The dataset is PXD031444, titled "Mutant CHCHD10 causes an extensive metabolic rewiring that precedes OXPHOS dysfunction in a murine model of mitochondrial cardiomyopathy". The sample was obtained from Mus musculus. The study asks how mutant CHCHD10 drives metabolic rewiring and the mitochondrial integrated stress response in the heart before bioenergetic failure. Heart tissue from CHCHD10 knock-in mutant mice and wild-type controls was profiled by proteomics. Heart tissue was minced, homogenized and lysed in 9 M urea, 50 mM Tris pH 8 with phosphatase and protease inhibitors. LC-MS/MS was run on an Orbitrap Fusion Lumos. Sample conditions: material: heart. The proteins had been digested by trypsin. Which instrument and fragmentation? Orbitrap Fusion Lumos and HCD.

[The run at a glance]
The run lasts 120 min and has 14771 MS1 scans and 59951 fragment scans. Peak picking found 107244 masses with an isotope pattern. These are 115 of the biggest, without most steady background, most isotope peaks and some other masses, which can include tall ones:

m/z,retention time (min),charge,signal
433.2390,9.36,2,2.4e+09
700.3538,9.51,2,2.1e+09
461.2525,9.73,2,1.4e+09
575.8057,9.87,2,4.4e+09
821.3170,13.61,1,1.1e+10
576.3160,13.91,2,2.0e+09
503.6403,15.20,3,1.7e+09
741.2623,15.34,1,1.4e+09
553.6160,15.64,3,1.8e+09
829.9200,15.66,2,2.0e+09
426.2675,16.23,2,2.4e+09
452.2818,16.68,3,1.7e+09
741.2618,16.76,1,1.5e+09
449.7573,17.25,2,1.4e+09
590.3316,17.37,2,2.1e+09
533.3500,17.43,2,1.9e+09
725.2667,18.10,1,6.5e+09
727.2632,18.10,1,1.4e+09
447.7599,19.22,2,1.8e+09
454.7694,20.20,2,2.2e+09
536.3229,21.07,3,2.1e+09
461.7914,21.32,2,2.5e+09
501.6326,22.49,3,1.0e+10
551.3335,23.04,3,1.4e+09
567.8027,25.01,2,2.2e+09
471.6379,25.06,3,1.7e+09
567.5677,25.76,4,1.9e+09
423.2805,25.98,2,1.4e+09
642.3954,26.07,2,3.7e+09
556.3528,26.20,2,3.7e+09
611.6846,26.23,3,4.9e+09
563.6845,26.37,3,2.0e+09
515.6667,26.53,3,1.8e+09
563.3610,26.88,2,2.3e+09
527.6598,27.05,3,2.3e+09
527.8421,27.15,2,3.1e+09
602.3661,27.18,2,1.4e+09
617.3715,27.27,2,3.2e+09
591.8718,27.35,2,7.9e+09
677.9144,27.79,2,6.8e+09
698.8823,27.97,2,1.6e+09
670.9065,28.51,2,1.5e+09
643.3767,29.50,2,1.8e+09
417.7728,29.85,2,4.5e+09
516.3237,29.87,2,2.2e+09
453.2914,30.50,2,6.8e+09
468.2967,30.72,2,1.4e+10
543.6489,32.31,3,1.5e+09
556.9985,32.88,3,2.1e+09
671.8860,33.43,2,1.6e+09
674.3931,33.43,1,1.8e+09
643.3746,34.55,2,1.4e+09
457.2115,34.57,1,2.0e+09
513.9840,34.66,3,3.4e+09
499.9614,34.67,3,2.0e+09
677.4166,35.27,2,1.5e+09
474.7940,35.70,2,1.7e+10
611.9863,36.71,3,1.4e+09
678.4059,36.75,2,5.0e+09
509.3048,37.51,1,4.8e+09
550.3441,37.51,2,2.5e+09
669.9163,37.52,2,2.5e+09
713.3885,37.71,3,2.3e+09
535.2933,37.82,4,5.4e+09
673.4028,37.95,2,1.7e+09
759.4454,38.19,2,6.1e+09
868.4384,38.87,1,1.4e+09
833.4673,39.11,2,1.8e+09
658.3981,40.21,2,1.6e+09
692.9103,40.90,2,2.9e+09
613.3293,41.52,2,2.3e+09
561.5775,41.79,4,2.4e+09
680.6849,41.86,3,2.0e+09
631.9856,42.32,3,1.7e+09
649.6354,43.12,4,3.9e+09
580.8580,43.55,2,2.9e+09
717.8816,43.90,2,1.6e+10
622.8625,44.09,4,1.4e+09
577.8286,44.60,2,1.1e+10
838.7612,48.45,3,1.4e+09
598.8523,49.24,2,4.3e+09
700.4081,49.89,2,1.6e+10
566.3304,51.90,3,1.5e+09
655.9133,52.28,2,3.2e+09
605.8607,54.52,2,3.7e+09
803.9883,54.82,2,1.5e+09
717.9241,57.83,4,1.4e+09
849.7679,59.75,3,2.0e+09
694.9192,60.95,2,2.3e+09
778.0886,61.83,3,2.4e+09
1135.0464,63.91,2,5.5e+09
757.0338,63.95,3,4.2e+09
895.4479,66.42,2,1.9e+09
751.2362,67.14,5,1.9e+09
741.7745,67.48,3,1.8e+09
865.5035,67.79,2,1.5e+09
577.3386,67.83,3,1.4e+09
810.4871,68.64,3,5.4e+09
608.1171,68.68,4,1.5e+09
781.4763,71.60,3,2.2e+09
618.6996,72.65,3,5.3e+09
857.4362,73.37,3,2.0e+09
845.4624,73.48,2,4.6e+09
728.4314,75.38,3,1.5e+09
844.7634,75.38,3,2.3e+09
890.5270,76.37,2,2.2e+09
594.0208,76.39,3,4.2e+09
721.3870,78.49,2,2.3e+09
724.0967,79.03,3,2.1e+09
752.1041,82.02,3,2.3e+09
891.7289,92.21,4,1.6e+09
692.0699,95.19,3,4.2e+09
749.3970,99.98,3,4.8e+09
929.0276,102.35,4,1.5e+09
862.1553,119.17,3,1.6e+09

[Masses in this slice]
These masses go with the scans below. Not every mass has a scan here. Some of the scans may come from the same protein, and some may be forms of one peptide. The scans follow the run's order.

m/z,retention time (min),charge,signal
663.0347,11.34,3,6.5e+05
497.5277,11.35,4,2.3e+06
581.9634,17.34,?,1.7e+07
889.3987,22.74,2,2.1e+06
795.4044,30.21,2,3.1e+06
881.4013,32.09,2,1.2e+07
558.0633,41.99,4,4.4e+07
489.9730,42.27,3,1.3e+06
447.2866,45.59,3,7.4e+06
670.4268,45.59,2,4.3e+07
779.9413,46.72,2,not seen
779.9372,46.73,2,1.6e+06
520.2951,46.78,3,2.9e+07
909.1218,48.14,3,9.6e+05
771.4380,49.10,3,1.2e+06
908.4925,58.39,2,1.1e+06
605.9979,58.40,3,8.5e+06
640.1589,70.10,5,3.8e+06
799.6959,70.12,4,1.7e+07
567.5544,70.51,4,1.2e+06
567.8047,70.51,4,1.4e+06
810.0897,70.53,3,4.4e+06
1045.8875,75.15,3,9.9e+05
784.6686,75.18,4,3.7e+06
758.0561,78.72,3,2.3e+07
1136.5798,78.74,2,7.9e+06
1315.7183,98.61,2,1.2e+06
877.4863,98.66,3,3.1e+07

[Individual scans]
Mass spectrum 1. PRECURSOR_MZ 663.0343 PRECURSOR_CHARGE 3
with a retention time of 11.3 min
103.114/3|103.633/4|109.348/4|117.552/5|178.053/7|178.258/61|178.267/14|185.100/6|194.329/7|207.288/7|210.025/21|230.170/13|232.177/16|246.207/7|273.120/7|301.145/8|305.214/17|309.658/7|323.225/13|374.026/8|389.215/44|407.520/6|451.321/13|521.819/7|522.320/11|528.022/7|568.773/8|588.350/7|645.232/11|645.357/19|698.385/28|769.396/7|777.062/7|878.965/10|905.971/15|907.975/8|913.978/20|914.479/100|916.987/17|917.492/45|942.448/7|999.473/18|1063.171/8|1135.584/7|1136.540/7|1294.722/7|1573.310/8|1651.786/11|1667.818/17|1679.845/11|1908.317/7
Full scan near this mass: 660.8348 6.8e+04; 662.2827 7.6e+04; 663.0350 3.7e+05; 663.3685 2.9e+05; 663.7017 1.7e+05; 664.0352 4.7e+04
Potential peptides:
1) (+304.21)-NK(+304.21)HGEDSC(+57.02)K(+304.21) (very likely)
Peak identities:
* 305.214 = cleaved tag
* 451.321 = y_1
* 568.773 = y_7++
* 645.357 = b_6++
* 698.385 = y_3
* 942.448 = y_5
* 999.473 = y_6
* 1136.540 = y_7

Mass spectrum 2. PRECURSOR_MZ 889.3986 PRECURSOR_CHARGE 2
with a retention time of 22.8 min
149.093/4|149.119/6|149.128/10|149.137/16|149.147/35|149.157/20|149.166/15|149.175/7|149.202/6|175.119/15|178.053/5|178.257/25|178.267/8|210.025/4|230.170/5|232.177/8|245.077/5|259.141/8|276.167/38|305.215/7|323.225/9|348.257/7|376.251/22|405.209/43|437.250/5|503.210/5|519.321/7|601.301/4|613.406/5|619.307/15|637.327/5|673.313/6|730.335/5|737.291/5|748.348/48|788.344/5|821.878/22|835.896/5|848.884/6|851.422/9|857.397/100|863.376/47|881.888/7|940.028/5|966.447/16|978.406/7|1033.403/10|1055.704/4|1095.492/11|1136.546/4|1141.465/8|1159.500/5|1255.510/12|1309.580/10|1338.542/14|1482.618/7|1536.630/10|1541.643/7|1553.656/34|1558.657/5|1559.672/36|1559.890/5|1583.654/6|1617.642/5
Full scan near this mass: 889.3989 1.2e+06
Potential peptides:
1) (+304.21)-AM(+15.99)NYDDEVDETR (near certain)
Peak identities:
* 175.119 = y_1
* 259.141 = y_2-NH3
* 276.167 = y_2
* 305.215 = cleaved tag
* 348.257 = a_1
* 376.251 = b_1
* 405.209 = y_3
* 503.210 = y_4-NH3
* 601.301 = y_5-H2O
* 619.307 = y_5
* 637.327 = b_3
* 730.335 = y_6-H2O
* 748.348 = y_6
* 851.422 = b_5-CH4SO
* 857.397 = prec-CH4SO++
* 863.376 = y_7
* 966.447 = b_6-CH4SO
* 978.406 = y_8
* 1095.492 = b_7-CH4SO
* 1141.465 = y_9
* 1159.500 = b_7
* 1255.510 = y_10
* 1309.580 = b_9-CH4SO
* 1338.542 = y_11-CH4SO

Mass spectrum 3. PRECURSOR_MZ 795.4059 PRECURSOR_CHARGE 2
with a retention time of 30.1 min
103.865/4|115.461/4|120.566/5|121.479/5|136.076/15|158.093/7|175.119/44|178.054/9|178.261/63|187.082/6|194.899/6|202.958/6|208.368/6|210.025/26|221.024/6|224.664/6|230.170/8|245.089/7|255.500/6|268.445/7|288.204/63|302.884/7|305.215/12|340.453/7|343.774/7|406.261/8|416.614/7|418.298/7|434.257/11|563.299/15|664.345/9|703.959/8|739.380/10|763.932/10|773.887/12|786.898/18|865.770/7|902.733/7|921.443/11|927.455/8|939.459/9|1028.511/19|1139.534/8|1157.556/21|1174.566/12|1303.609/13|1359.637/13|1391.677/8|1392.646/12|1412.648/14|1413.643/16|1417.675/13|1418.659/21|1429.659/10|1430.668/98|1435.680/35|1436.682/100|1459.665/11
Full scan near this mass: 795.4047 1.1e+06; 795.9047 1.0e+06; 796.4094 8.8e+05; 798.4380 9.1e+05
Potential peptides:
1) (+304.21)-EETSTSYAELR (near certain)
Peak identities:
* 136.076 = immonium Y
* 158.093 = y_1-NH3
* 175.119 = y_1
* 288.204 = y_2
* 305.215 = cleaved tag
* 406.261 = a_1
* 434.257 = b_1
* 563.299 = b_2
* 664.345 = b_3
* 921.443 = b_6-H2O
* 939.459 = b_6

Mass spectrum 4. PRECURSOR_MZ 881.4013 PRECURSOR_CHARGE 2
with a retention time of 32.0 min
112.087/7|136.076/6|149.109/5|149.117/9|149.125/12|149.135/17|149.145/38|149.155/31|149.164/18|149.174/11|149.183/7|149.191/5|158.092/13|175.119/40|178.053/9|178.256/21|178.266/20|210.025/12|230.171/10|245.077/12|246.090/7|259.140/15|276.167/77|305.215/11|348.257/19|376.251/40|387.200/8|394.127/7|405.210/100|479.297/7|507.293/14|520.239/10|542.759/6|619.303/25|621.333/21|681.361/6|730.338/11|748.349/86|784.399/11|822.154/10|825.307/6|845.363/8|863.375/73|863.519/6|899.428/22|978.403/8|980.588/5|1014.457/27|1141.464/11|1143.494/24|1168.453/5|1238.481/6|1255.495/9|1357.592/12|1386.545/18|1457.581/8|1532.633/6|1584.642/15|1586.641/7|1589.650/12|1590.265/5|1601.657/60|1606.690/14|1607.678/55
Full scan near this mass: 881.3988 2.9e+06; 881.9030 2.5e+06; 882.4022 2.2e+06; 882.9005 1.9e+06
Compared with scan 2, the neutral mass is about 15.99 Da lighter. Recurring here: that scan's y_1, y_2, y_3, y_5, y_6, y_7, y_8 and y_9. Moved by the same mass: that scan's b_3 to 621.333, b_7 to 1143.494.
Potential peptides:
1) (+304.21)-AMNYDDEVDETR (near certain)
Peak identities:
* 112.087 = immonium R-NH3
* 136.076 = immonium Y
* 158.092 = y_1-NH3
* 175.119 = y_1
* 245.077 = int DE
* 246.090 = int MN
* 259.140 = y_2-NH3
* 276.167 = y_2
* 305.215 = cleaved tag
* 348.257 = a_1
* 376.251 = b_1
* 387.200 = y_3-H2O
* 394.127 = int YDD
* 405.210 = y_3
* 479.297 = a_2
* 507.293 = b_2
* 520.239 = y_4
* 619.303 = y_5
* 621.333 = b_3
* 730.338 = y_6-H2O
* 748.349 = y_6
* 784.399 = b_4
* 845.363 = y_7-H2O
* 863.375 = y_7
* 899.428 = b_5
* 978.403 = y_8
* 1014.457 = b_6
* 1141.464 = y_9
* 1143.494 = b_7
* 1238.481 = y_10-NH3
* 1357.592 = b_9
* 1386.545 = y_11

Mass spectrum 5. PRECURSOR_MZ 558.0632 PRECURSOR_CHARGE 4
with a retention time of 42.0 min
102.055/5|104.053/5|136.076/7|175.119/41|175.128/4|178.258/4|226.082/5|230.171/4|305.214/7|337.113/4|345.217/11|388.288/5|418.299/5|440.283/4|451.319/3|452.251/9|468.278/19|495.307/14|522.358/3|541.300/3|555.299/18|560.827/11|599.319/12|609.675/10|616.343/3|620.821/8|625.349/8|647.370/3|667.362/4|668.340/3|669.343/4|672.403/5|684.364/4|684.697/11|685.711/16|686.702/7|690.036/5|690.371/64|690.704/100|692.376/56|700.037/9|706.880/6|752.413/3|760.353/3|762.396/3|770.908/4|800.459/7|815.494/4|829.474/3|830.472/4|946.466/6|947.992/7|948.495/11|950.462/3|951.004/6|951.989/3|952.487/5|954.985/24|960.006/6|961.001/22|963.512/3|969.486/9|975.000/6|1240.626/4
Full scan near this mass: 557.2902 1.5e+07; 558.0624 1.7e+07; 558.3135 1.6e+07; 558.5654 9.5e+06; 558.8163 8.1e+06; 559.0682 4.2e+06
Potential peptides:
1) (+304.21)-IRDQYEMPGK(+304.21)LDR (near certain)
Peak identities:
* 102.055 = immonium E
* 104.053 = immonium M
* 136.076 = immonium Y
* 175.119 = y_1
* 305.214 = cleaved tag
* 345.217 = b_3++
* 418.299 = b_1
* 495.307 = y_6++
* 555.299 = b_6++
* 560.827 = y_7++
* 609.675 = b_10+++
* 616.343 = y_8-H2O++
* 620.821 = b_7++
* 625.349 = y_8++
* 647.370 = b_11+++
* 669.343 = b_8++
* 672.403 = b_3-NH3
* 685.711 = b_12+++
* 706.880 = y_9++
* 762.396 = y_10-NH3++
* 770.908 = y_10++
* 800.459 = b_4-NH3
* 815.494 = int PGK(+304.21)LD
* 1240.626 = b_7

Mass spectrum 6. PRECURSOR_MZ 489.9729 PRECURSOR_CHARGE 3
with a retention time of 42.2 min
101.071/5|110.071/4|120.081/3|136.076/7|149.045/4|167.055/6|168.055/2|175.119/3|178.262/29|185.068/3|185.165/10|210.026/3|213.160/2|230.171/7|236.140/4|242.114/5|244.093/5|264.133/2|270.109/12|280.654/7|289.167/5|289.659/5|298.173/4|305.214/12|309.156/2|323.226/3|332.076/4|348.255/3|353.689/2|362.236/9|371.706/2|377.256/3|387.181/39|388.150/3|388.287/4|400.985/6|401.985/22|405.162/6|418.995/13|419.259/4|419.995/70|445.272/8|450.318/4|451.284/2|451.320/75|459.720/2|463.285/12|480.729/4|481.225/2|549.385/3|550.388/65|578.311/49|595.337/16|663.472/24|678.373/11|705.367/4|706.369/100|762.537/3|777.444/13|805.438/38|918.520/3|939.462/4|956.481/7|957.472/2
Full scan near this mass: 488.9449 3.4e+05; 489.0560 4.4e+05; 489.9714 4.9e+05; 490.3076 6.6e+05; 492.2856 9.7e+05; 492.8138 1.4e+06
Potential peptides:
1) (+304.21)-GTDQVLVK(+304.21) (near certain)
Peak identities:
* 101.071 = immonium Q
* 185.165 = int VL-CO
* 213.160 = int VL
* 244.093 = int DQ
* 305.214 = cleaved tag
* 362.236 = b_1
* 445.272 = b_2-H2O
* 451.320 = y_1
* 463.285 = b_2
* 550.388 = y_2
* 578.311 = b_3
* 663.472 = y_3
* 678.373 = a_4
* 706.369 = b_4
* 762.537 = y_4
* 777.444 = a_5
* 805.438 = b_5
* 918.520 = b_6

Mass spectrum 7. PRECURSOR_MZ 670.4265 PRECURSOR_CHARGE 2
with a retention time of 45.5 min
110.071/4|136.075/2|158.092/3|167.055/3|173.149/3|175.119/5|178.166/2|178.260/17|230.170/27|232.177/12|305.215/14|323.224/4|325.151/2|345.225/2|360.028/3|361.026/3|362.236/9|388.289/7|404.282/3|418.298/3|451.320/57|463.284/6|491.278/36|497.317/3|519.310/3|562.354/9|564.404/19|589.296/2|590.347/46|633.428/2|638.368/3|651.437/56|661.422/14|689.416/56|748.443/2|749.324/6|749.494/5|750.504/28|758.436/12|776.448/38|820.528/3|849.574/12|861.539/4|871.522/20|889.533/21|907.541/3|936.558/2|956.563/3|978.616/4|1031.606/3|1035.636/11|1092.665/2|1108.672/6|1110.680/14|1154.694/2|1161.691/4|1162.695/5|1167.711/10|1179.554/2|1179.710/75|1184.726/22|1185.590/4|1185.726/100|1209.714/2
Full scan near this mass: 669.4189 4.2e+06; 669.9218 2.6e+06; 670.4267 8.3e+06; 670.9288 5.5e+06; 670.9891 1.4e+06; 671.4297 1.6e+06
Potential peptides:
1) (+304.21)-GEVVSIK(+304.21) (near certain)
Peak identities:
* 305.215 = cleaved tag
* 362.236 = b_1
* 451.320 = y_1
* 463.284 = a_2
* 491.278 = b_2
* 562.354 = a_3
* 564.404 = y_2
* 590.347 = b_3
* 633.428 = y_3-H2O
* 651.437 = y_3
* 661.422 = prec-H2O++
* 689.416 = b_4
* 750.504 = y_4
* 758.436 = b_5-H2O
* 776.448 = b_5
* 849.574 = y_5
* 861.539 = a_6
* 871.522 = b_6-H2O
* 889.533 = b_6
* 978.616 = y_6

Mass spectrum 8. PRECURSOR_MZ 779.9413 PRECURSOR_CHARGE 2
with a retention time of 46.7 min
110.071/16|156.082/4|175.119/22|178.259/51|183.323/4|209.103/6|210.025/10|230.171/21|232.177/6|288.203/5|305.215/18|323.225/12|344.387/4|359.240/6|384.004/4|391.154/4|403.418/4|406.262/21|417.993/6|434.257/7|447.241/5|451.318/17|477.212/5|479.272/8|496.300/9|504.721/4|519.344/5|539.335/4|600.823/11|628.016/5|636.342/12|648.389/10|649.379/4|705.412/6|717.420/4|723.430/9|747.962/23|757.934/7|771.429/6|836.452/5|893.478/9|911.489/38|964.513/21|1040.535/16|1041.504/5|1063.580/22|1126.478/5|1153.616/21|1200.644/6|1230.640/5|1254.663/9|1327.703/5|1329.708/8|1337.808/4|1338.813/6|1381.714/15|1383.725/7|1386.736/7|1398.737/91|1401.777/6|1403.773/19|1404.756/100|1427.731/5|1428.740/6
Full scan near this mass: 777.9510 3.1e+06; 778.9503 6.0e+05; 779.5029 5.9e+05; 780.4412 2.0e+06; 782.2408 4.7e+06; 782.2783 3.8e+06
Potential peptides:
1) (+304.21)-TLEGMGAVHALR (near certain)
Peak identities:
* 110.071 = immonium H
* 175.119 = y_1
* 288.203 = y_2
* 305.215 = cleaved tag
* 359.240 = y_3
* 406.262 = b_1
* 479.272 = y_4-NH3
* 496.300 = y_4
* 519.344 = b_2
* 600.823 = b_9++
* 636.342 = b_10++
* 648.389 = b_3
* 649.379 = y_6-NH3
* 705.412 = b_4
* 723.430 = y_7
* 771.429 = prec-NH3++
* 836.452 = b_5
* 893.478 = b_6
* 911.489 = y_9
* 964.513 = b_7
* 1040.535 = y_10
* 1063.580 = b_8
* 1153.616 = y_11
* 1200.644 = b_9

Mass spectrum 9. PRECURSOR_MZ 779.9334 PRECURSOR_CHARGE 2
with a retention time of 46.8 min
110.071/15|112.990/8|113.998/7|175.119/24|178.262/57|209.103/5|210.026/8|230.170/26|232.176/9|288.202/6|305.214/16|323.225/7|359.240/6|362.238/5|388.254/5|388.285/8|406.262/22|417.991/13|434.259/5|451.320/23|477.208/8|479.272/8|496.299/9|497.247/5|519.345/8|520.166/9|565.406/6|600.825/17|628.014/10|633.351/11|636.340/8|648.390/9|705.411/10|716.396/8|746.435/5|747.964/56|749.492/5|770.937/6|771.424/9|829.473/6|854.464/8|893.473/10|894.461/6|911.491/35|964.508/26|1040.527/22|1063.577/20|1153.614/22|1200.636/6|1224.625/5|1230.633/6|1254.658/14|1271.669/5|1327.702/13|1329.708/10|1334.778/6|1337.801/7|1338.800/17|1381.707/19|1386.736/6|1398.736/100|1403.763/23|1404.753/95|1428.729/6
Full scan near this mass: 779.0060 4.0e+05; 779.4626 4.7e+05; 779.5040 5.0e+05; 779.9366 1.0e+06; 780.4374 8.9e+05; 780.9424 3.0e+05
The same precursor as scan 8 and at about the same time. Recurring here: that scan's b_10++, y_1, y_2, y_3, y_4, y_9, y_10 and y_11.
Potential peptides:
1) (+304.21)-TLEGMGAVHALR (very likely)
Peak identities:
* 110.071 = immonium H
* 175.119 = y_1
* 288.202 = y_2
* 305.214 = cleaved tag
* 359.240 = y_3
* 406.262 = b_1
* 479.272 = y_4-NH3
* 496.299 = y_4
* 519.345 = b_2
* 600.825 = b_9++
* 636.340 = b_10++
* 648.390 = b_3
* 705.411 = b_4
* 770.937 = prec-H2O++
* 771.424 = prec-NH3++
* 854.464 = y_8
* 893.473 = b_6
* 894.461 = y_9-NH3
* 911.491 = y_9
* 964.508 = b_7
* 1040.527 = y_10
* 1063.577 = b_8
* 1153.614 = y_11
* 1200.636 = b_9
* 1271.669 = b_10

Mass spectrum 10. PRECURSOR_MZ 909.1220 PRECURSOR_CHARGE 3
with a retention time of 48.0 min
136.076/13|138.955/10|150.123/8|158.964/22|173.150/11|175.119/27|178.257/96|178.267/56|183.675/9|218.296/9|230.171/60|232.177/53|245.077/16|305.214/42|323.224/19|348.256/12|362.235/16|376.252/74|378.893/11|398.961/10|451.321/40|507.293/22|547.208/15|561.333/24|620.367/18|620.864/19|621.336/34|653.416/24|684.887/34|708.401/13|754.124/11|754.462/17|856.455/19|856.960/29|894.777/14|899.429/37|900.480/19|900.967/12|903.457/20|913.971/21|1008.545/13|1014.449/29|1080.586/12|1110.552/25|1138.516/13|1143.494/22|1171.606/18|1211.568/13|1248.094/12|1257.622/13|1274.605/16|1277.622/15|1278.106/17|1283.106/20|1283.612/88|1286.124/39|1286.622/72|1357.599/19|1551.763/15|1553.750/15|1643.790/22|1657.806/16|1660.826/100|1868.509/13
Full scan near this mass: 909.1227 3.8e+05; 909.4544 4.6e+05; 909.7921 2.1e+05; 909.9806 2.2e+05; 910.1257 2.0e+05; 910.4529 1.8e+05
Relative to scan 4, the neutral mass is about 963.56 Da heavier. The peaks in common include that scan's b_1, b_2, b_3, b_5, b_6, b_7 and b_9.
Potential peptides:
1) (+304.21)-AMNYDDEVDETREVTTTK(+304.21) (near certain)
Peak identities:
* 136.076 = immonium Y
* 305.214 = cleaved tag
* 348.256 = a_1
* 376.252 = b_1
* 451.321 = y_1
* 507.293 = b_2
* 561.333 = y_7-NH3++
* 620.367 = y_8++
* 620.864 = y_8++ iso1
* 621.336 = b_3
* 653.416 = y_3
* 684.887 = y_9++
* 754.462 = y_4
* 856.455 = y_12++
* 856.960 = y_12++ iso1
* 899.429 = b_5
* 913.971 = y_13++
* 1014.449 = b_6
* 1143.494 = b_7
* 1357.599 = b_9
Looks chimeric with: (+304.21)-GAQFSVNYSQGSLR, charge 2, m/z 909.48; its peaks: y_1 175.119, b_4 708.401, b_7 1008.545, y_10 1110.552, b_8 1171.606, y_11 1257.622

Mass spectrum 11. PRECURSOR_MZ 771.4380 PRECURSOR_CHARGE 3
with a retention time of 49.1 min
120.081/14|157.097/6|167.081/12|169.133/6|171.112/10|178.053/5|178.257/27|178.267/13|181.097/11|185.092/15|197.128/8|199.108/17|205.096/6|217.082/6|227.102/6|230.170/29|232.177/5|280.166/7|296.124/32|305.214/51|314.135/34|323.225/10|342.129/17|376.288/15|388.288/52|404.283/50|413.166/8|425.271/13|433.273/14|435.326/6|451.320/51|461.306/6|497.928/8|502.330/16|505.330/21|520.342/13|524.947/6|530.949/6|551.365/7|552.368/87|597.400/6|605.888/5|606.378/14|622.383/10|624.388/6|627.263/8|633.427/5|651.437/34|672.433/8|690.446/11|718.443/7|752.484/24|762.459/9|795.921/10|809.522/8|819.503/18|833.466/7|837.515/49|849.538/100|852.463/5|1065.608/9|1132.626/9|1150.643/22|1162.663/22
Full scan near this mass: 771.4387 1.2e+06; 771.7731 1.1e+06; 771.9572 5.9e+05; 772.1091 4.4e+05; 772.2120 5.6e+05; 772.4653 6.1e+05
Potential peptides:
1) FGLSK(+304.21)PSEPSEPTVTK(+304.21) (near certain)
Peak identities:
* 120.081 = immonium F
* 157.097 = int PS-CO
* 167.081 = int PS-H2O
* 171.112 = int GL
* 181.097 = int PT-H2O
* 185.092 = int PS
* 199.108 = int PT
* 205.096 = b_2
* 217.082 = int SE
* 227.102 = int EP
* 296.124 = int PSE-H2O
* 305.214 = cleaved tag
* 314.135 = int PSE
* 425.271 = y_5++
* 451.320 = y_1
* 502.330 = int SK(+304.21)-H2O
* 520.342 = int SK(+304.21)
* 552.368 = y_2
* 627.263 = int PSEPSE
* 633.427 = y_3-H2O
* 651.437 = y_3
* 690.446 = int GLSK(+304.21)
* 752.484 = y_4
* 809.522 = a_5
* 819.503 = b_5-H2O
* 837.515 = b_5
* 849.538 = y_5
* 1065.608 = y_7
* 1132.626 = b_8-H2O
* 1150.643 = b_8
* 1162.663 = y_8

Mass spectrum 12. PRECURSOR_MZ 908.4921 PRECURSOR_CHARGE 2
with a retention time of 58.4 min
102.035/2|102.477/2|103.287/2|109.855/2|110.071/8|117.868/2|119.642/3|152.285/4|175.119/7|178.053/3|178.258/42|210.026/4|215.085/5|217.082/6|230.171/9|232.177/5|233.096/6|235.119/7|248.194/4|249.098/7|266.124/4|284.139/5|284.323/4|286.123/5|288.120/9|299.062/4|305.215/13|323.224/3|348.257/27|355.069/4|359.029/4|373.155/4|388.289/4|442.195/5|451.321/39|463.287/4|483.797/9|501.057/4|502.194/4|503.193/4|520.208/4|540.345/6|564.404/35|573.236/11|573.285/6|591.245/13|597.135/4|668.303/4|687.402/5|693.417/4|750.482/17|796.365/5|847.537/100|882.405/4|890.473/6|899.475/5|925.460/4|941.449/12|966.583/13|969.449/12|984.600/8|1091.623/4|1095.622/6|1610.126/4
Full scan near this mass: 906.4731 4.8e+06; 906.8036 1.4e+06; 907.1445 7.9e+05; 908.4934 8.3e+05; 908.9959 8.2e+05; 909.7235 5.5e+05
Potential peptides:
1) MTASEALQHPWLK(+304.21) (near certain)
Peak identities:
* 110.071 = immonium H
* 215.085 = b_2-H2O
* 217.082 = int SE
* 233.096 = b_2
* 235.119 = int HP
* 266.124 = int QH
* 284.139 = int PW
* 286.123 = b_3-H2O
* 288.120 = int ASE
* 305.215 = cleaved tag
* 373.155 = b_4-H2O
* 451.321 = y_1
* 502.194 = b_5-H2O
* 520.208 = b_5
* 564.404 = y_2
* 573.236 = b_6-H2O
* 591.245 = b_6
* 750.482 = y_3
* 847.537 = y_4
* 941.449 = a_9
* 969.449 = b_9
* 984.600 = y_5
* 1095.622 = y_6-NH3

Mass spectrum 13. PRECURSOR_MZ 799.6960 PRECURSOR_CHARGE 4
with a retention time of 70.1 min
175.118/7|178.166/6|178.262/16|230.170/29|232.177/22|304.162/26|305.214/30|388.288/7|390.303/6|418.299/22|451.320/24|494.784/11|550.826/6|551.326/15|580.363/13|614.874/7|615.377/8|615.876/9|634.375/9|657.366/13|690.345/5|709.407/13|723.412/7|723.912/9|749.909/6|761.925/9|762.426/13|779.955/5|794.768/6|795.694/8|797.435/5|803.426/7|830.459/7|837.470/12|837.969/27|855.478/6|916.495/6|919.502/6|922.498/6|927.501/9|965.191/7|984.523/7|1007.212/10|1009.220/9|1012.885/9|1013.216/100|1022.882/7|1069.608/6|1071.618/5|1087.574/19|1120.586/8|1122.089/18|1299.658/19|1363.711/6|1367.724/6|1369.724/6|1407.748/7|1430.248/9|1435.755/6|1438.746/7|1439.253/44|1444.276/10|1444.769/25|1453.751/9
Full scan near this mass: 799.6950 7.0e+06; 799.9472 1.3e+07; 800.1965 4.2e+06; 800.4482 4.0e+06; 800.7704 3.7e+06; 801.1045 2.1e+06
Potential peptides:
1) (+304.21)-LSEYK(+304.21)SELDYMSK(+304.21)EEK(+304.21) (near certain)
Peak identities:
* 305.214 = cleaved tag
* 390.303 = a_1
* 418.299 = b_1
* 451.320 = y_1
* 580.363 = y_2
* 614.874 = y_5++
* 615.377 = b_5++
* 615.876 = b_5++ iso1
* 634.375 = b_3
* 709.407 = y_3
* 723.412 = b_7++
* 723.912 = b_7++ iso1
* 761.925 = y_7++
* 762.426 = y_7++ iso1
* 779.955 = b_8++
* 797.435 = b_4
* 837.470 = b_9++
* 984.523 = b_11++

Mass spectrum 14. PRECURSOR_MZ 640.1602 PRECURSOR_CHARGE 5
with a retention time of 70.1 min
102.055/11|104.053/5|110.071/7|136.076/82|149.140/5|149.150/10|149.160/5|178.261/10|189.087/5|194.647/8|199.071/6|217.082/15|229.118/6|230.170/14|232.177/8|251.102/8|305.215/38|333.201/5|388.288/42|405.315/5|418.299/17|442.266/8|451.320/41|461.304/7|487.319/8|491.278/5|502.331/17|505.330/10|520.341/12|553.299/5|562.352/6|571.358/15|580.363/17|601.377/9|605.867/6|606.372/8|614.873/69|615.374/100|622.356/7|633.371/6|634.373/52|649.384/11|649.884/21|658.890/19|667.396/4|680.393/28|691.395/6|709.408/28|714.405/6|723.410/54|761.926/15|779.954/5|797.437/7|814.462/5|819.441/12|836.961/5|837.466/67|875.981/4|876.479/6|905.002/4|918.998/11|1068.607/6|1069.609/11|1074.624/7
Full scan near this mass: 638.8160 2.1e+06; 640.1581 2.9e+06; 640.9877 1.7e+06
Potential peptides:
1) (+304.21)-LSEYK(+304.21)SELDYMSK(+304.21)EEK(+304.21) with an M+1 precursor (near certain)
Peak identities:
* 102.055 = immonium E
* 104.053 = immonium M
* 136.076 = immonium Y
* 189.087 = int SE-CO
* 199.071 = int SE-H2O
* 217.082 = int SE
* 229.118 = int LD
* 305.215 = cleaved tag
* 418.299 = b_1
* 451.320 = y_1
* 487.319 = b_2-H2O
* 502.331 = int K(+304.21)S-H2O
* 505.330 = b_2
* 520.341 = int K(+304.21)S
* 562.352 = y_2-H2O
* 571.358 = y_4++
* 580.363 = y_2
* 605.867 = y_5-H2O++
* 606.372 = y_5-H2O++ iso1
* 614.873 = y_5++
* 615.374 = b_5++
* 634.373 = b_3
* 649.384 = int K(+304.21)SE
* 649.884 = b_6-H2O++
* 658.890 = b_6++
* 680.393 = y_6++
* 691.395 = y_3-H2O
* 709.408 = y_3
* 714.405 = b_7-H2O++
* 723.410 = b_7++
* 761.926 = y_7++
* 779.954 = b_8++
* 797.437 = b_4
* 819.441 = y_8++
* 837.466 = b_9++
* 875.981 = y_9++
* 876.479 = y_9++ iso1
* 918.998 = b_10++

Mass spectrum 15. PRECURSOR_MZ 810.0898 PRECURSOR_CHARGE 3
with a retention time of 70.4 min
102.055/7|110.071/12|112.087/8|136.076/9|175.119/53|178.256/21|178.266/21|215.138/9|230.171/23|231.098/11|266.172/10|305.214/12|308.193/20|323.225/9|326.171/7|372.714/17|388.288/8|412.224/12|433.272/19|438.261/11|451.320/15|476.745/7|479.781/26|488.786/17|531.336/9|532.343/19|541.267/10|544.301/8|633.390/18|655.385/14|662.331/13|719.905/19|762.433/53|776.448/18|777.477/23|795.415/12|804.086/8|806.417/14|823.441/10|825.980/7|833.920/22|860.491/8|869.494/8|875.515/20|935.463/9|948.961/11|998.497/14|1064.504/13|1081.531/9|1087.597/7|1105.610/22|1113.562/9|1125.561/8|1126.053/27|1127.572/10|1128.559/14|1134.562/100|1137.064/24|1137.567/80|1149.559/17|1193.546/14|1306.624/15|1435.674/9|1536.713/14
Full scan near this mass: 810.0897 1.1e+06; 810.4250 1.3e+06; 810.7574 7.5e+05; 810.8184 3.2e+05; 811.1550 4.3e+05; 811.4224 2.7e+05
Potential peptides:
1) (+304.21)-QVTEITEIEEEYEISRR (near certain)
Peak identities:
* 102.055 = immonium E
* 112.087 = immonium R-NH3
* 136.076 = immonium Y
* 175.119 = y_1
* 215.138 = int IT
* 231.098 = int TE
* 266.172 = y_4++
* 305.214 = cleaved tag
* 412.224 = y_6++
* 433.272 = b_1
* 476.745 = y_7++
* 531.336 = y_4
* 532.343 = b_2
* 541.267 = y_8++
* 633.390 = b_3
* 662.331 = y_10++
* 762.433 = b_4
* 804.086 = prec-H2O+++
* 806.417 = y_6-NH3
* 823.441 = y_6
* 833.920 = y_13++
* 875.515 = b_5
* 935.463 = y_7-NH3
* 948.961 = y_15++
* 998.497 = y_16++
* 1064.504 = y_8-NH3
* 1081.531 = y_8
* 1087.597 = b_7-H2O
* 1105.610 = b_7
* 1127.572 = b_16++
* 1193.546 = y_9-NH3
* 1306.624 = y_10-NH3
* 1435.674 = y_11-NH3
* 1536.713 = y_12-NH3

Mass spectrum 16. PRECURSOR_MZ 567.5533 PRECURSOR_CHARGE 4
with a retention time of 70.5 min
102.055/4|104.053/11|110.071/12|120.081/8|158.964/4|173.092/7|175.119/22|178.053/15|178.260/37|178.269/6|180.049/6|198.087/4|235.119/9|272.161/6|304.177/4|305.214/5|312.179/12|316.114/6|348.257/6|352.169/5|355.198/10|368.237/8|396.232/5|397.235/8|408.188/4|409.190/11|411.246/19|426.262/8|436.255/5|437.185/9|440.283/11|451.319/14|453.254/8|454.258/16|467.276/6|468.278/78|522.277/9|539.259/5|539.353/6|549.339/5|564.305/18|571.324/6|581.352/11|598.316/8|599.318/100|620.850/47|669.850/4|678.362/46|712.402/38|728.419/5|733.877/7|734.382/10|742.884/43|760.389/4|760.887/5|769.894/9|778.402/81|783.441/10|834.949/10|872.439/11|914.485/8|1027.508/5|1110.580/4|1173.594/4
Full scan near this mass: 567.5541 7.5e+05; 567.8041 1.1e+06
Potential peptides:
1) (+304.21)-YMIAEDLGRGEFGIVHR (near certain)
Peak identities:
* 102.055 = immonium E
* 104.053 = immonium M
* 110.071 = immonium H
* 120.081 = immonium F
* 175.119 = y_1
* 305.214 = cleaved tag
* 312.179 = y_2
* 316.114 = int AED
* 411.246 = y_3
* 440.283 = a_1
* 468.278 = b_1
* 564.305 = y_10++
* 571.324 = a_2
* 581.352 = y_5
* 599.318 = b_2
* 620.850 = y_11++
* 669.850 = y_12-NH3++
* 678.362 = y_12++
* 712.402 = b_3
* 728.419 = y_6
* 733.877 = y_13-H2O++
* 734.382 = y_13-H2O++ iso1
* 742.884 = y_13++
* 769.894 = y_14-NH3++
* 778.402 = y_14++
* 783.441 = b_4
* 834.949 = y_15++
* 872.439 = b_13++
* 914.485 = y_8
* 1027.508 = b_6
* 1110.580 = y_10-NH3

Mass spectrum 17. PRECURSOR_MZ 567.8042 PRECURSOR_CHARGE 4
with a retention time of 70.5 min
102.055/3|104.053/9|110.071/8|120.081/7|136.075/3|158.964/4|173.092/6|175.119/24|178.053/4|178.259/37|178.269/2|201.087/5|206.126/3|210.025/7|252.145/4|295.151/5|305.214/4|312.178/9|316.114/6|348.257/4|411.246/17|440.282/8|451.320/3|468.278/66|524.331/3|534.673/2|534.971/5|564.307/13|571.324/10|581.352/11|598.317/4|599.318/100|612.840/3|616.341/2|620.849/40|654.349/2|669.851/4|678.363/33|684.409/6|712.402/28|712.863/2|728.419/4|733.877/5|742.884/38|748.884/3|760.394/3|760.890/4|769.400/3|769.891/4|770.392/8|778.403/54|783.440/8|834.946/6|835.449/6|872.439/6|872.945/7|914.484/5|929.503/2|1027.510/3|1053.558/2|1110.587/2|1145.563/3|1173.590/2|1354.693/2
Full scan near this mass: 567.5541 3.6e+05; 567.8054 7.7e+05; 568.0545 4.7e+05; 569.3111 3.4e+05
Potential peptides:
1) (+304.21)-YMIAEDLGRGEFGIVHR with an M+1 precursor (near certain)
Peak identities:
* 102.055 = immonium E
* 104.053 = immonium M
* 110.071 = immonium H
* 120.081 = immonium F
* 136.075 = immonium Y
* 173.092 = int AE-CO
* 175.119 = y_1
* 201.087 = int AE
* 206.126 = y_3++
* 295.151 = y_2-NH3
* 305.214 = cleaved tag
* 312.178 = y_2
* 316.114 = int AED
* 411.246 = y_3
* 440.282 = a_1
* 468.278 = b_1
* 524.331 = y_4
* 564.307 = y_10++
* 571.324 = a_2
* 581.352 = y_5
* 599.318 = b_2
* 620.849 = y_11++
* 669.851 = y_12-NH3++
* 678.363 = y_12++
* 684.409 = a_3
* 712.402 = b_3
* 728.419 = y_6
* 733.877 = y_13-H2O++
* 742.884 = y_13++
* 769.400 = y_14-H2O++
* 769.891 = y_14-NH3++
* 770.392 = b_11++
* 778.403 = y_14++
* 783.440 = b_4
* 834.946 = y_15++
* 835.449 = y_15++ iso1
* 872.439 = b_13++
* 872.945 = b_13++ iso1
* 914.484 = y_8
* 1027.510 = b_6
* 1053.558 = y_9-NH3
* 1110.587 = y_10-NH3

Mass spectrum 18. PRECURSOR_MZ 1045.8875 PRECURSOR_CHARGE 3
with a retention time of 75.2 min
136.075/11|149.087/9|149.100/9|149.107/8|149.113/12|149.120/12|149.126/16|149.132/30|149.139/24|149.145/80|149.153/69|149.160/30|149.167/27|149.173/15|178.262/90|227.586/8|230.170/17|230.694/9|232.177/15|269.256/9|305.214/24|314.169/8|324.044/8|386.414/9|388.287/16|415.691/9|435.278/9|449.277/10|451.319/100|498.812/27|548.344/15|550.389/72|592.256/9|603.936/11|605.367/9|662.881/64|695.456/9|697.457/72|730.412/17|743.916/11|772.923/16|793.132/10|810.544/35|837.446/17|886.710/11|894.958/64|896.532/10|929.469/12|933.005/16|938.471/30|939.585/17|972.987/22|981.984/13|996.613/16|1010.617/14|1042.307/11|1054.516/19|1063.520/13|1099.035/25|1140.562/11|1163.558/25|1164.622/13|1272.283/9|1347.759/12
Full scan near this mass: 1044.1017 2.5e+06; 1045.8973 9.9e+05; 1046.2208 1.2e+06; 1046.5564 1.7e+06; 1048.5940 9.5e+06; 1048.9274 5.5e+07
Potential peptides:
1) (+304.21)-C(+57.02)K(+304.21)VVNDYGEDSSYAELFVK(+304.21) (near certain)
Peak identities:
* 136.075 = immonium Y
* 305.214 = cleaved tag
* 314.169 = int AEL
* 449.277 = b_2++
* 451.319 = y_1
* 498.812 = b_3++
* 548.344 = b_4++
* 550.389 = y_2
* 605.367 = b_5++
* 662.881 = b_6++
* 697.457 = y_3
* 772.923 = b_8++
* 810.544 = y_4
* 837.446 = b_9++
* 894.958 = b_10++
* 929.469 = b_11-H2O++
* 938.471 = b_11++
* 939.585 = y_5
* 972.987 = b_12-H2O++
* 981.984 = b_12++
* 996.613 = b_3
* 1010.617 = y_6
* 1054.516 = b_13-H2O++
* 1063.520 = b_13++
* 1099.035 = b_14++
* 1163.558 = b_15++
* 1347.759 = y_9

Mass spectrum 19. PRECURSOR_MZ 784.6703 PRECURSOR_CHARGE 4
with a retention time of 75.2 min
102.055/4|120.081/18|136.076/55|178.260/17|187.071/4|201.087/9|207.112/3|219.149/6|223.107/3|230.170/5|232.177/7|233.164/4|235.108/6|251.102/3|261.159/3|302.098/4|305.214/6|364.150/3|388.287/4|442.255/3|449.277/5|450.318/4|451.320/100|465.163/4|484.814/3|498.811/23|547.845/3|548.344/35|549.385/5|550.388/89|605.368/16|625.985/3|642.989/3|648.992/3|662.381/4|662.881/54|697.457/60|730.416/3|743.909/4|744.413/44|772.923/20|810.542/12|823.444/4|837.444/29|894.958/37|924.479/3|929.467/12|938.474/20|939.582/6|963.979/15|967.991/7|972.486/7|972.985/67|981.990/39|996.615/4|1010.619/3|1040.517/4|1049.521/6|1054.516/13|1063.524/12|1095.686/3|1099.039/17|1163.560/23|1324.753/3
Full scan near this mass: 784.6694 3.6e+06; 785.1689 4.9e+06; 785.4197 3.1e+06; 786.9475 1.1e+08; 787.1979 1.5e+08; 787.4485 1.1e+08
The same neutral mass as scan 18, in a different charge state and at about the same time. Shared peaks include that scan's b_14++, b_15++, y_1, y_2, y_3, y_4, y_5 and y_6.
Potential peptides:
1) (+304.21)-C(+57.02)K(+304.21)VVNDYGEDSSYAELFVK(+304.21) (near certain)
Peak identities:
* 102.055 = immonium E
* 120.081 = immonium F
* 136.076 = immonium Y
* 187.071 = int GE
* 201.087 = int AE
* 207.112 = int YA-CO
* 223.107 = int SY-CO
* 233.164 = int LF-CO
* 235.108 = int YA
* 251.102 = int SY
* 261.159 = int LF
* 302.098 = int GED
* 305.214 = cleaved tag
* 364.150 = int YAE
* 449.277 = b_2++
* 451.320 = y_1
* 465.163 = int DYGE
* 498.811 = b_3++
* 548.344 = b_4++
* 550.388 = y_2
* 605.368 = b_5++
* 662.881 = b_6++
* 697.457 = y_3
* 744.413 = b_7++
* 772.923 = b_8++
* 810.542 = y_4
* 837.444 = b_9++
* 894.958 = b_10++
* 929.467 = b_11-H2O++
* 938.474 = b_11++
* 939.582 = y_5
* 972.985 = b_12-H2O++
* 981.990 = b_12++
* 996.615 = b_3
* 1010.619 = y_6
* 1054.516 = b_13-H2O++
* 1063.524 = b_13++
* 1095.686 = b_4
* 1099.039 = b_14++
* 1163.560 = b_15++
* 1324.753 = b_6

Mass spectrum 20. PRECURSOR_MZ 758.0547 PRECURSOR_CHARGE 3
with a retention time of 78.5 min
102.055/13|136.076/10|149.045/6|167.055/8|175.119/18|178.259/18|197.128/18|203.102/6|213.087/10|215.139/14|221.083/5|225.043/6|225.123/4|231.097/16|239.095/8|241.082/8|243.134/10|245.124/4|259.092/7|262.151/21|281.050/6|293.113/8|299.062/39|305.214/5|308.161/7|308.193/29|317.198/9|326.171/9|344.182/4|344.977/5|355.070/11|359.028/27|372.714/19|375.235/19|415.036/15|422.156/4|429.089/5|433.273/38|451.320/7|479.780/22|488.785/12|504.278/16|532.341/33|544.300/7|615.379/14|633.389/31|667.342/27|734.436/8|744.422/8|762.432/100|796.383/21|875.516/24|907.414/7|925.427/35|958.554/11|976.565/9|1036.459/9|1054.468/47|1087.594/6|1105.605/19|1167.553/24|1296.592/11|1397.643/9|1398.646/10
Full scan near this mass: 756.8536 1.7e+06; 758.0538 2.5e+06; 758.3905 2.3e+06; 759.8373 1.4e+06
Compared with scan 15, this peptide measures about 156.11 Da lighter. Recurring here: that scan's b_1, b_2, b_3, b_4, b_5, b_7 and y_1. Moved by the same mass: scan 15's y_4 to 375.235 (y_3 here), y_6 to 667.342 (y_5 here), y_8 to 925.427 (y_7 here).
Potential peptides:
1) (+304.21)-QVTEITEIEEEYEISR (near certain)
Peak identities:
* 102.055 = immonium E
* 136.076 = immonium Y
* 175.119 = y_1
* 197.128 = int IT-H2O
* 203.102 = int TE-CO
* 213.087 = int TE-H2O
* 215.139 = int IT
* 225.123 = int EI-H2O
* 231.097 = int TE
* 241.082 = int EE-H2O
* 243.134 = int EI
* 245.124 = y_2-NH3
* 259.092 = int EE
* 262.151 = y_2
* 293.113 = int EY
* 305.214 = cleaved tag
* 326.171 = int TEI-H2O
* 344.182 = int TEI
* 375.235 = y_3
* 422.156 = int EEY
* 433.273 = b_1
* 504.278 = y_4
* 532.341 = b_2
* 615.379 = b_3-H2O
* 633.389 = b_3
* 667.342 = y_5
* 734.436 = a_4
* 744.422 = b_4-H2O
* 762.432 = b_4
* 796.383 = y_6
* 875.516 = b_5
* 907.414 = y_7-H2O
* 925.427 = y_7
* 958.554 = b_6-H2O
* 976.565 = b_6
* 1036.459 = y_8-H2O
* 1054.468 = y_8
* 1087.594 = b_7-H2O
* 1105.605 = b_7
* 1167.553 = y_9
* 1296.592 = y_10
* 1397.643 = y_11
* 1398.646 = y_11 iso1

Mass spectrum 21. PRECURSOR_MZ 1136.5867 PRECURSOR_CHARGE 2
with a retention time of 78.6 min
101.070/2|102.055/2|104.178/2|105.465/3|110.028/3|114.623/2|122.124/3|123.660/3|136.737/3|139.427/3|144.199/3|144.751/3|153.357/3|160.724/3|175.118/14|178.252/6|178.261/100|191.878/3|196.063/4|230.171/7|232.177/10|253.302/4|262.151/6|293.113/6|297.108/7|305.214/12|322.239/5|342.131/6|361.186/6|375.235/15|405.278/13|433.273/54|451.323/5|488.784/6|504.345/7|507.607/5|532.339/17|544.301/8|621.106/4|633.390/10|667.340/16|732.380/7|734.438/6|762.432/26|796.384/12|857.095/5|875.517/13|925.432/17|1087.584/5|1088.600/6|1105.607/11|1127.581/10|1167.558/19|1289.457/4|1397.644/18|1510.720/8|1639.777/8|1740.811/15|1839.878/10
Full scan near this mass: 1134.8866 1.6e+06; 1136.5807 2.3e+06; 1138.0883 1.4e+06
Same neutral mass as scan 20, in a different charge state and at about the same time. Recurring here: that scan's y_1, y_2, y_3, y_5, y_6, y_7, y_9 and y_11.
Potential peptides:
1) (+304.21)-QVTEITEIEEEYEISR (near certain)
Peak identities:
* 101.070 = immonium Q
* 102.055 = immonium E
* 175.118 = y_1
* 262.151 = y_2
* 293.113 = int EY
* 305.214 = cleaved tag
* 375.235 = y_3
* 405.278 = a_1
* 433.273 = b_1
* 504.345 = a_2
* 532.339 = b_2
* 633.390 = b_3
* 667.340 = y_5
* 734.438 = a_4
* 762.432 = b_4
* 796.384 = y_6
* 875.517 = b_5
* 925.432 = y_7
* 1087.584 = b_7-H2O
* 1105.607 = b_7
* 1127.581 = prec-H2O++
* 1167.558 = y_9
* 1397.644 = y_11
* 1510.720 = y_12
* 1639.777 = y_13
* 1740.811 = y_14
* 1839.878 = y_15

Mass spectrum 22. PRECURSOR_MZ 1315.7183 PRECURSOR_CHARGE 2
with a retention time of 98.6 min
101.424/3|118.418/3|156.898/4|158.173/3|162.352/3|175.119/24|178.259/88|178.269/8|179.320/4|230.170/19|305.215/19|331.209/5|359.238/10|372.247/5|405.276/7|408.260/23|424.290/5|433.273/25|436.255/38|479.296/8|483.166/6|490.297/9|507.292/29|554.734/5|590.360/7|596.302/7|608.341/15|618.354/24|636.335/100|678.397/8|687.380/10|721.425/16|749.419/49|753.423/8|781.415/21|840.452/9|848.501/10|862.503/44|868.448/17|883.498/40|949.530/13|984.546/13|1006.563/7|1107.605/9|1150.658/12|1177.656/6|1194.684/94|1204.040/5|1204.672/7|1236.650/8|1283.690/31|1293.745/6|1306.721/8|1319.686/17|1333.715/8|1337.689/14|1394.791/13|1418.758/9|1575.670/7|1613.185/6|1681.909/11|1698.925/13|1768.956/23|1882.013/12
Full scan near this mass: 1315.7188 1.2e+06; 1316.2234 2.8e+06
Potential peptides:
1) (+304.21)-MAEILSGTETVPLTPVAQEALR (very likely)
Peak identities:
* 175.119 = y_1
* 305.215 = cleaved tag
* 359.238 = y_3
* 408.260 = a_1
* 436.255 = b_1
* 479.296 = a_2
* 507.292 = b_2
* 596.302 = int PVAQEA
* 608.341 = a_3
* 636.335 = b_3
* 687.380 = y_6
* 721.425 = a_4
* 749.419 = b_4
* 753.423 = y_14-H2O++
* 862.503 = b_5
* 883.498 = y_8
* 949.530 = b_6
* 984.546 = y_9
* 1006.563 = b_7
* 1107.605 = b_8
* 1177.656 = y_11-NH3
* 1194.684 = y_11
* 1236.650 = b_9
* 1293.745 = y_12
* 1306.721 = prec-H2O++
* 1319.686 = b_10-H2O
* 1337.689 = b_10
* 1394.791 = y_13
* 1418.758 = b_11-H2O
* 1681.909 = y_16
* 1768.956 = y_17
* 1882.013 = y_18

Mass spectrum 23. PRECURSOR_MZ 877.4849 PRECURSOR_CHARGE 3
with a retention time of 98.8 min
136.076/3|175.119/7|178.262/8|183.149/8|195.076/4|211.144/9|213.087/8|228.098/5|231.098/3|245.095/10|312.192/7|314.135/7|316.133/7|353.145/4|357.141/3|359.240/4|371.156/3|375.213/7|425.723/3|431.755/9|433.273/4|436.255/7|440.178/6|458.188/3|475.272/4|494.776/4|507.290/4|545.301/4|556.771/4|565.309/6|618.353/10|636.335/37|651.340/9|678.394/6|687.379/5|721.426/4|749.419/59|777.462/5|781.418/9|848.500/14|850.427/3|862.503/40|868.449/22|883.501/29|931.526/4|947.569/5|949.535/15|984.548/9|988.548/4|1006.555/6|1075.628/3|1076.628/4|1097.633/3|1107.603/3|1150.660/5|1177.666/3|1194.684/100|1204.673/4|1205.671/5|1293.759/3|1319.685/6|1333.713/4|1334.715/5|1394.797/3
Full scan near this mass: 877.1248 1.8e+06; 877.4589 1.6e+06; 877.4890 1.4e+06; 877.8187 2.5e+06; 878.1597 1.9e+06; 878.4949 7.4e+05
Same neutral mass as scan 22, in a different charge state and at about the same time. Shared peaks include scan 22's y_1, y_3, y_6, y_8, y_9, y_11, y_12 and y_13.
Potential peptides:
1) (+304.21)-MAEILSGTETVPLTPVAQEALR (near certain)
Peak identities:
* 175.119 = y_1
* 183.149 = int PL-CO
* 211.144 = int PL
* 213.087 = int TE-H2O
* 231.098 = int TE
* 312.192 = int PLT
* 359.240 = y_3
* 436.255 = b_1
* 507.290 = b_2
* 636.335 = b_3
* 687.379 = y_6
* 721.426 = a_4
* 749.419 = b_4
* 862.503 = b_5
* 883.501 = y_8
* 931.526 = b_6-H2O
* 949.535 = b_6
* 984.548 = y_9
* 988.548 = b_7-H2O
* 1006.555 = b_7
* 1097.633 = y_10
* 1107.603 = b_8
* 1177.666 = y_11-NH3
* 1194.684 = y_11
* 1293.759 = y_12
* 1319.685 = b_10-H2O
* 1394.797 = y_13
Looks chimeric with: (+304.21)-QGQYSPM(+15.99)AIEEQVAVIYAGVR, charge 3, m/z 877.12; its peaks: y_5 565.309, b_3 618.353, y_6 678.394, y_7 777.462, b_4 781.418, y_8 848.500, b_5 868.449, y_9 947.569, y_10 1075.628, y_11 1204.673, y_12 1333.713

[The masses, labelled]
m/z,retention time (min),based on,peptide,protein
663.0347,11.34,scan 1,(+304.21)-NK(+304.21)HGEDSC(+57.02)K(+304.21),Ttn
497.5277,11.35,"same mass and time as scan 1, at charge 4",(+304.21)-NK(+304.21)HGEDSC(+57.02)K(+304.21),Ttn
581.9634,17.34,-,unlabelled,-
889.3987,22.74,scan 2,(+304.21)-AM(+15.99)NYDDEVDETR,Ttn
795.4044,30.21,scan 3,(+304.21)-EETSTSYAELR,Ttn
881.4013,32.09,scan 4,(+304.21)-AMNYDDEVDETR,Ttn
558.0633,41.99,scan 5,(+304.21)-IRDQYEMPGK(+304.21)LDR,Ttn
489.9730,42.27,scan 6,(+304.21)-GTDQVLVK(+304.21),Ttn
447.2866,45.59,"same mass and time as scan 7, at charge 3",(+304.21)-GEVVSIK(+304.21),Ttn
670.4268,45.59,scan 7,(+304.21)-GEVVSIK(+304.21),Ttn
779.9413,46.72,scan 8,(+304.21)-TLEGMGAVHALR,Ttn
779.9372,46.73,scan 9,(+304.21)-TLEGMGAVHALR,Ttn
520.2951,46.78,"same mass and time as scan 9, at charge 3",(+304.21)-TLEGMGAVHALR,Ttn
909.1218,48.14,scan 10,(+304.21)-AMNYDDEVDETREVTTTK(+304.21),Ttn
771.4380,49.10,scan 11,FGLSK(+304.21)PSEPSEPTVTK(+304.21),Ttn
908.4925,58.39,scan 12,MTASEALQHPWLK(+304.21),Ttn
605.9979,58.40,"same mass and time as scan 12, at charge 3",MTASEALQHPWLK(+304.21),Ttn
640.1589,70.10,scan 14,(+304.21)-LSEYK(+304.21)SELDYMSK(+304.21)EEK(+304.21) with an M+1 precursor,Ttn
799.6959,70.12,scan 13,(+304.21)-LSEYK(+304.21)SELDYMSK(+304.21)EEK(+304.21),Ttn
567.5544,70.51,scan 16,(+304.21)-YMIAEDLGRGEFGIVHR,Ttn
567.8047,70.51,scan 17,(+304.21)-YMIAEDLGRGEFGIVHR with an M+1 precursor,Ttn
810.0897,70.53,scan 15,(+304.21)-QVTEITEIEEEYEISRR,Ttn
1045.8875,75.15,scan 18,(+304.21)-C(+57.02)K(+304.21)VVNDYGEDSSYAELFVK(+304.21),Ttn
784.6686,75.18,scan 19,(+304.21)-C(+57.02)K(+304.21)VVNDYGEDSSYAELFVK(+304.21),Ttn
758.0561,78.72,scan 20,(+304.21)-QVTEITEIEEEYEISR,Ttn
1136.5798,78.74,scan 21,(+304.21)-QVTEITEIEEEYEISR,Ttn
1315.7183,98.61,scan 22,(+304.21)-MAEILSGTETVPLTPVAQEALR,Ttn
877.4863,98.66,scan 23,(+304.21)-MAEILSGTETVPLTPVAQEALR,Ttn

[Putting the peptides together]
- Scans 1, 2, 3, 4, 5, 6, 7, 8, 9, 10, 11, 12, 13, 14, 15, 16, 17, 18, 19, 20, 21, 22 and 23: 16 peptides of Titin (Ttn, A2ASS6). These scans cover residues 32819-32837, 32989-33004, 33010-33027, 33040-33056, 33075-33082, 33283-33295, 33430-33448, 33557-33565, 33703-33724, 33794-33806, 33958-33968, 34004-34019 and 34029-34045 of its 35213 residues.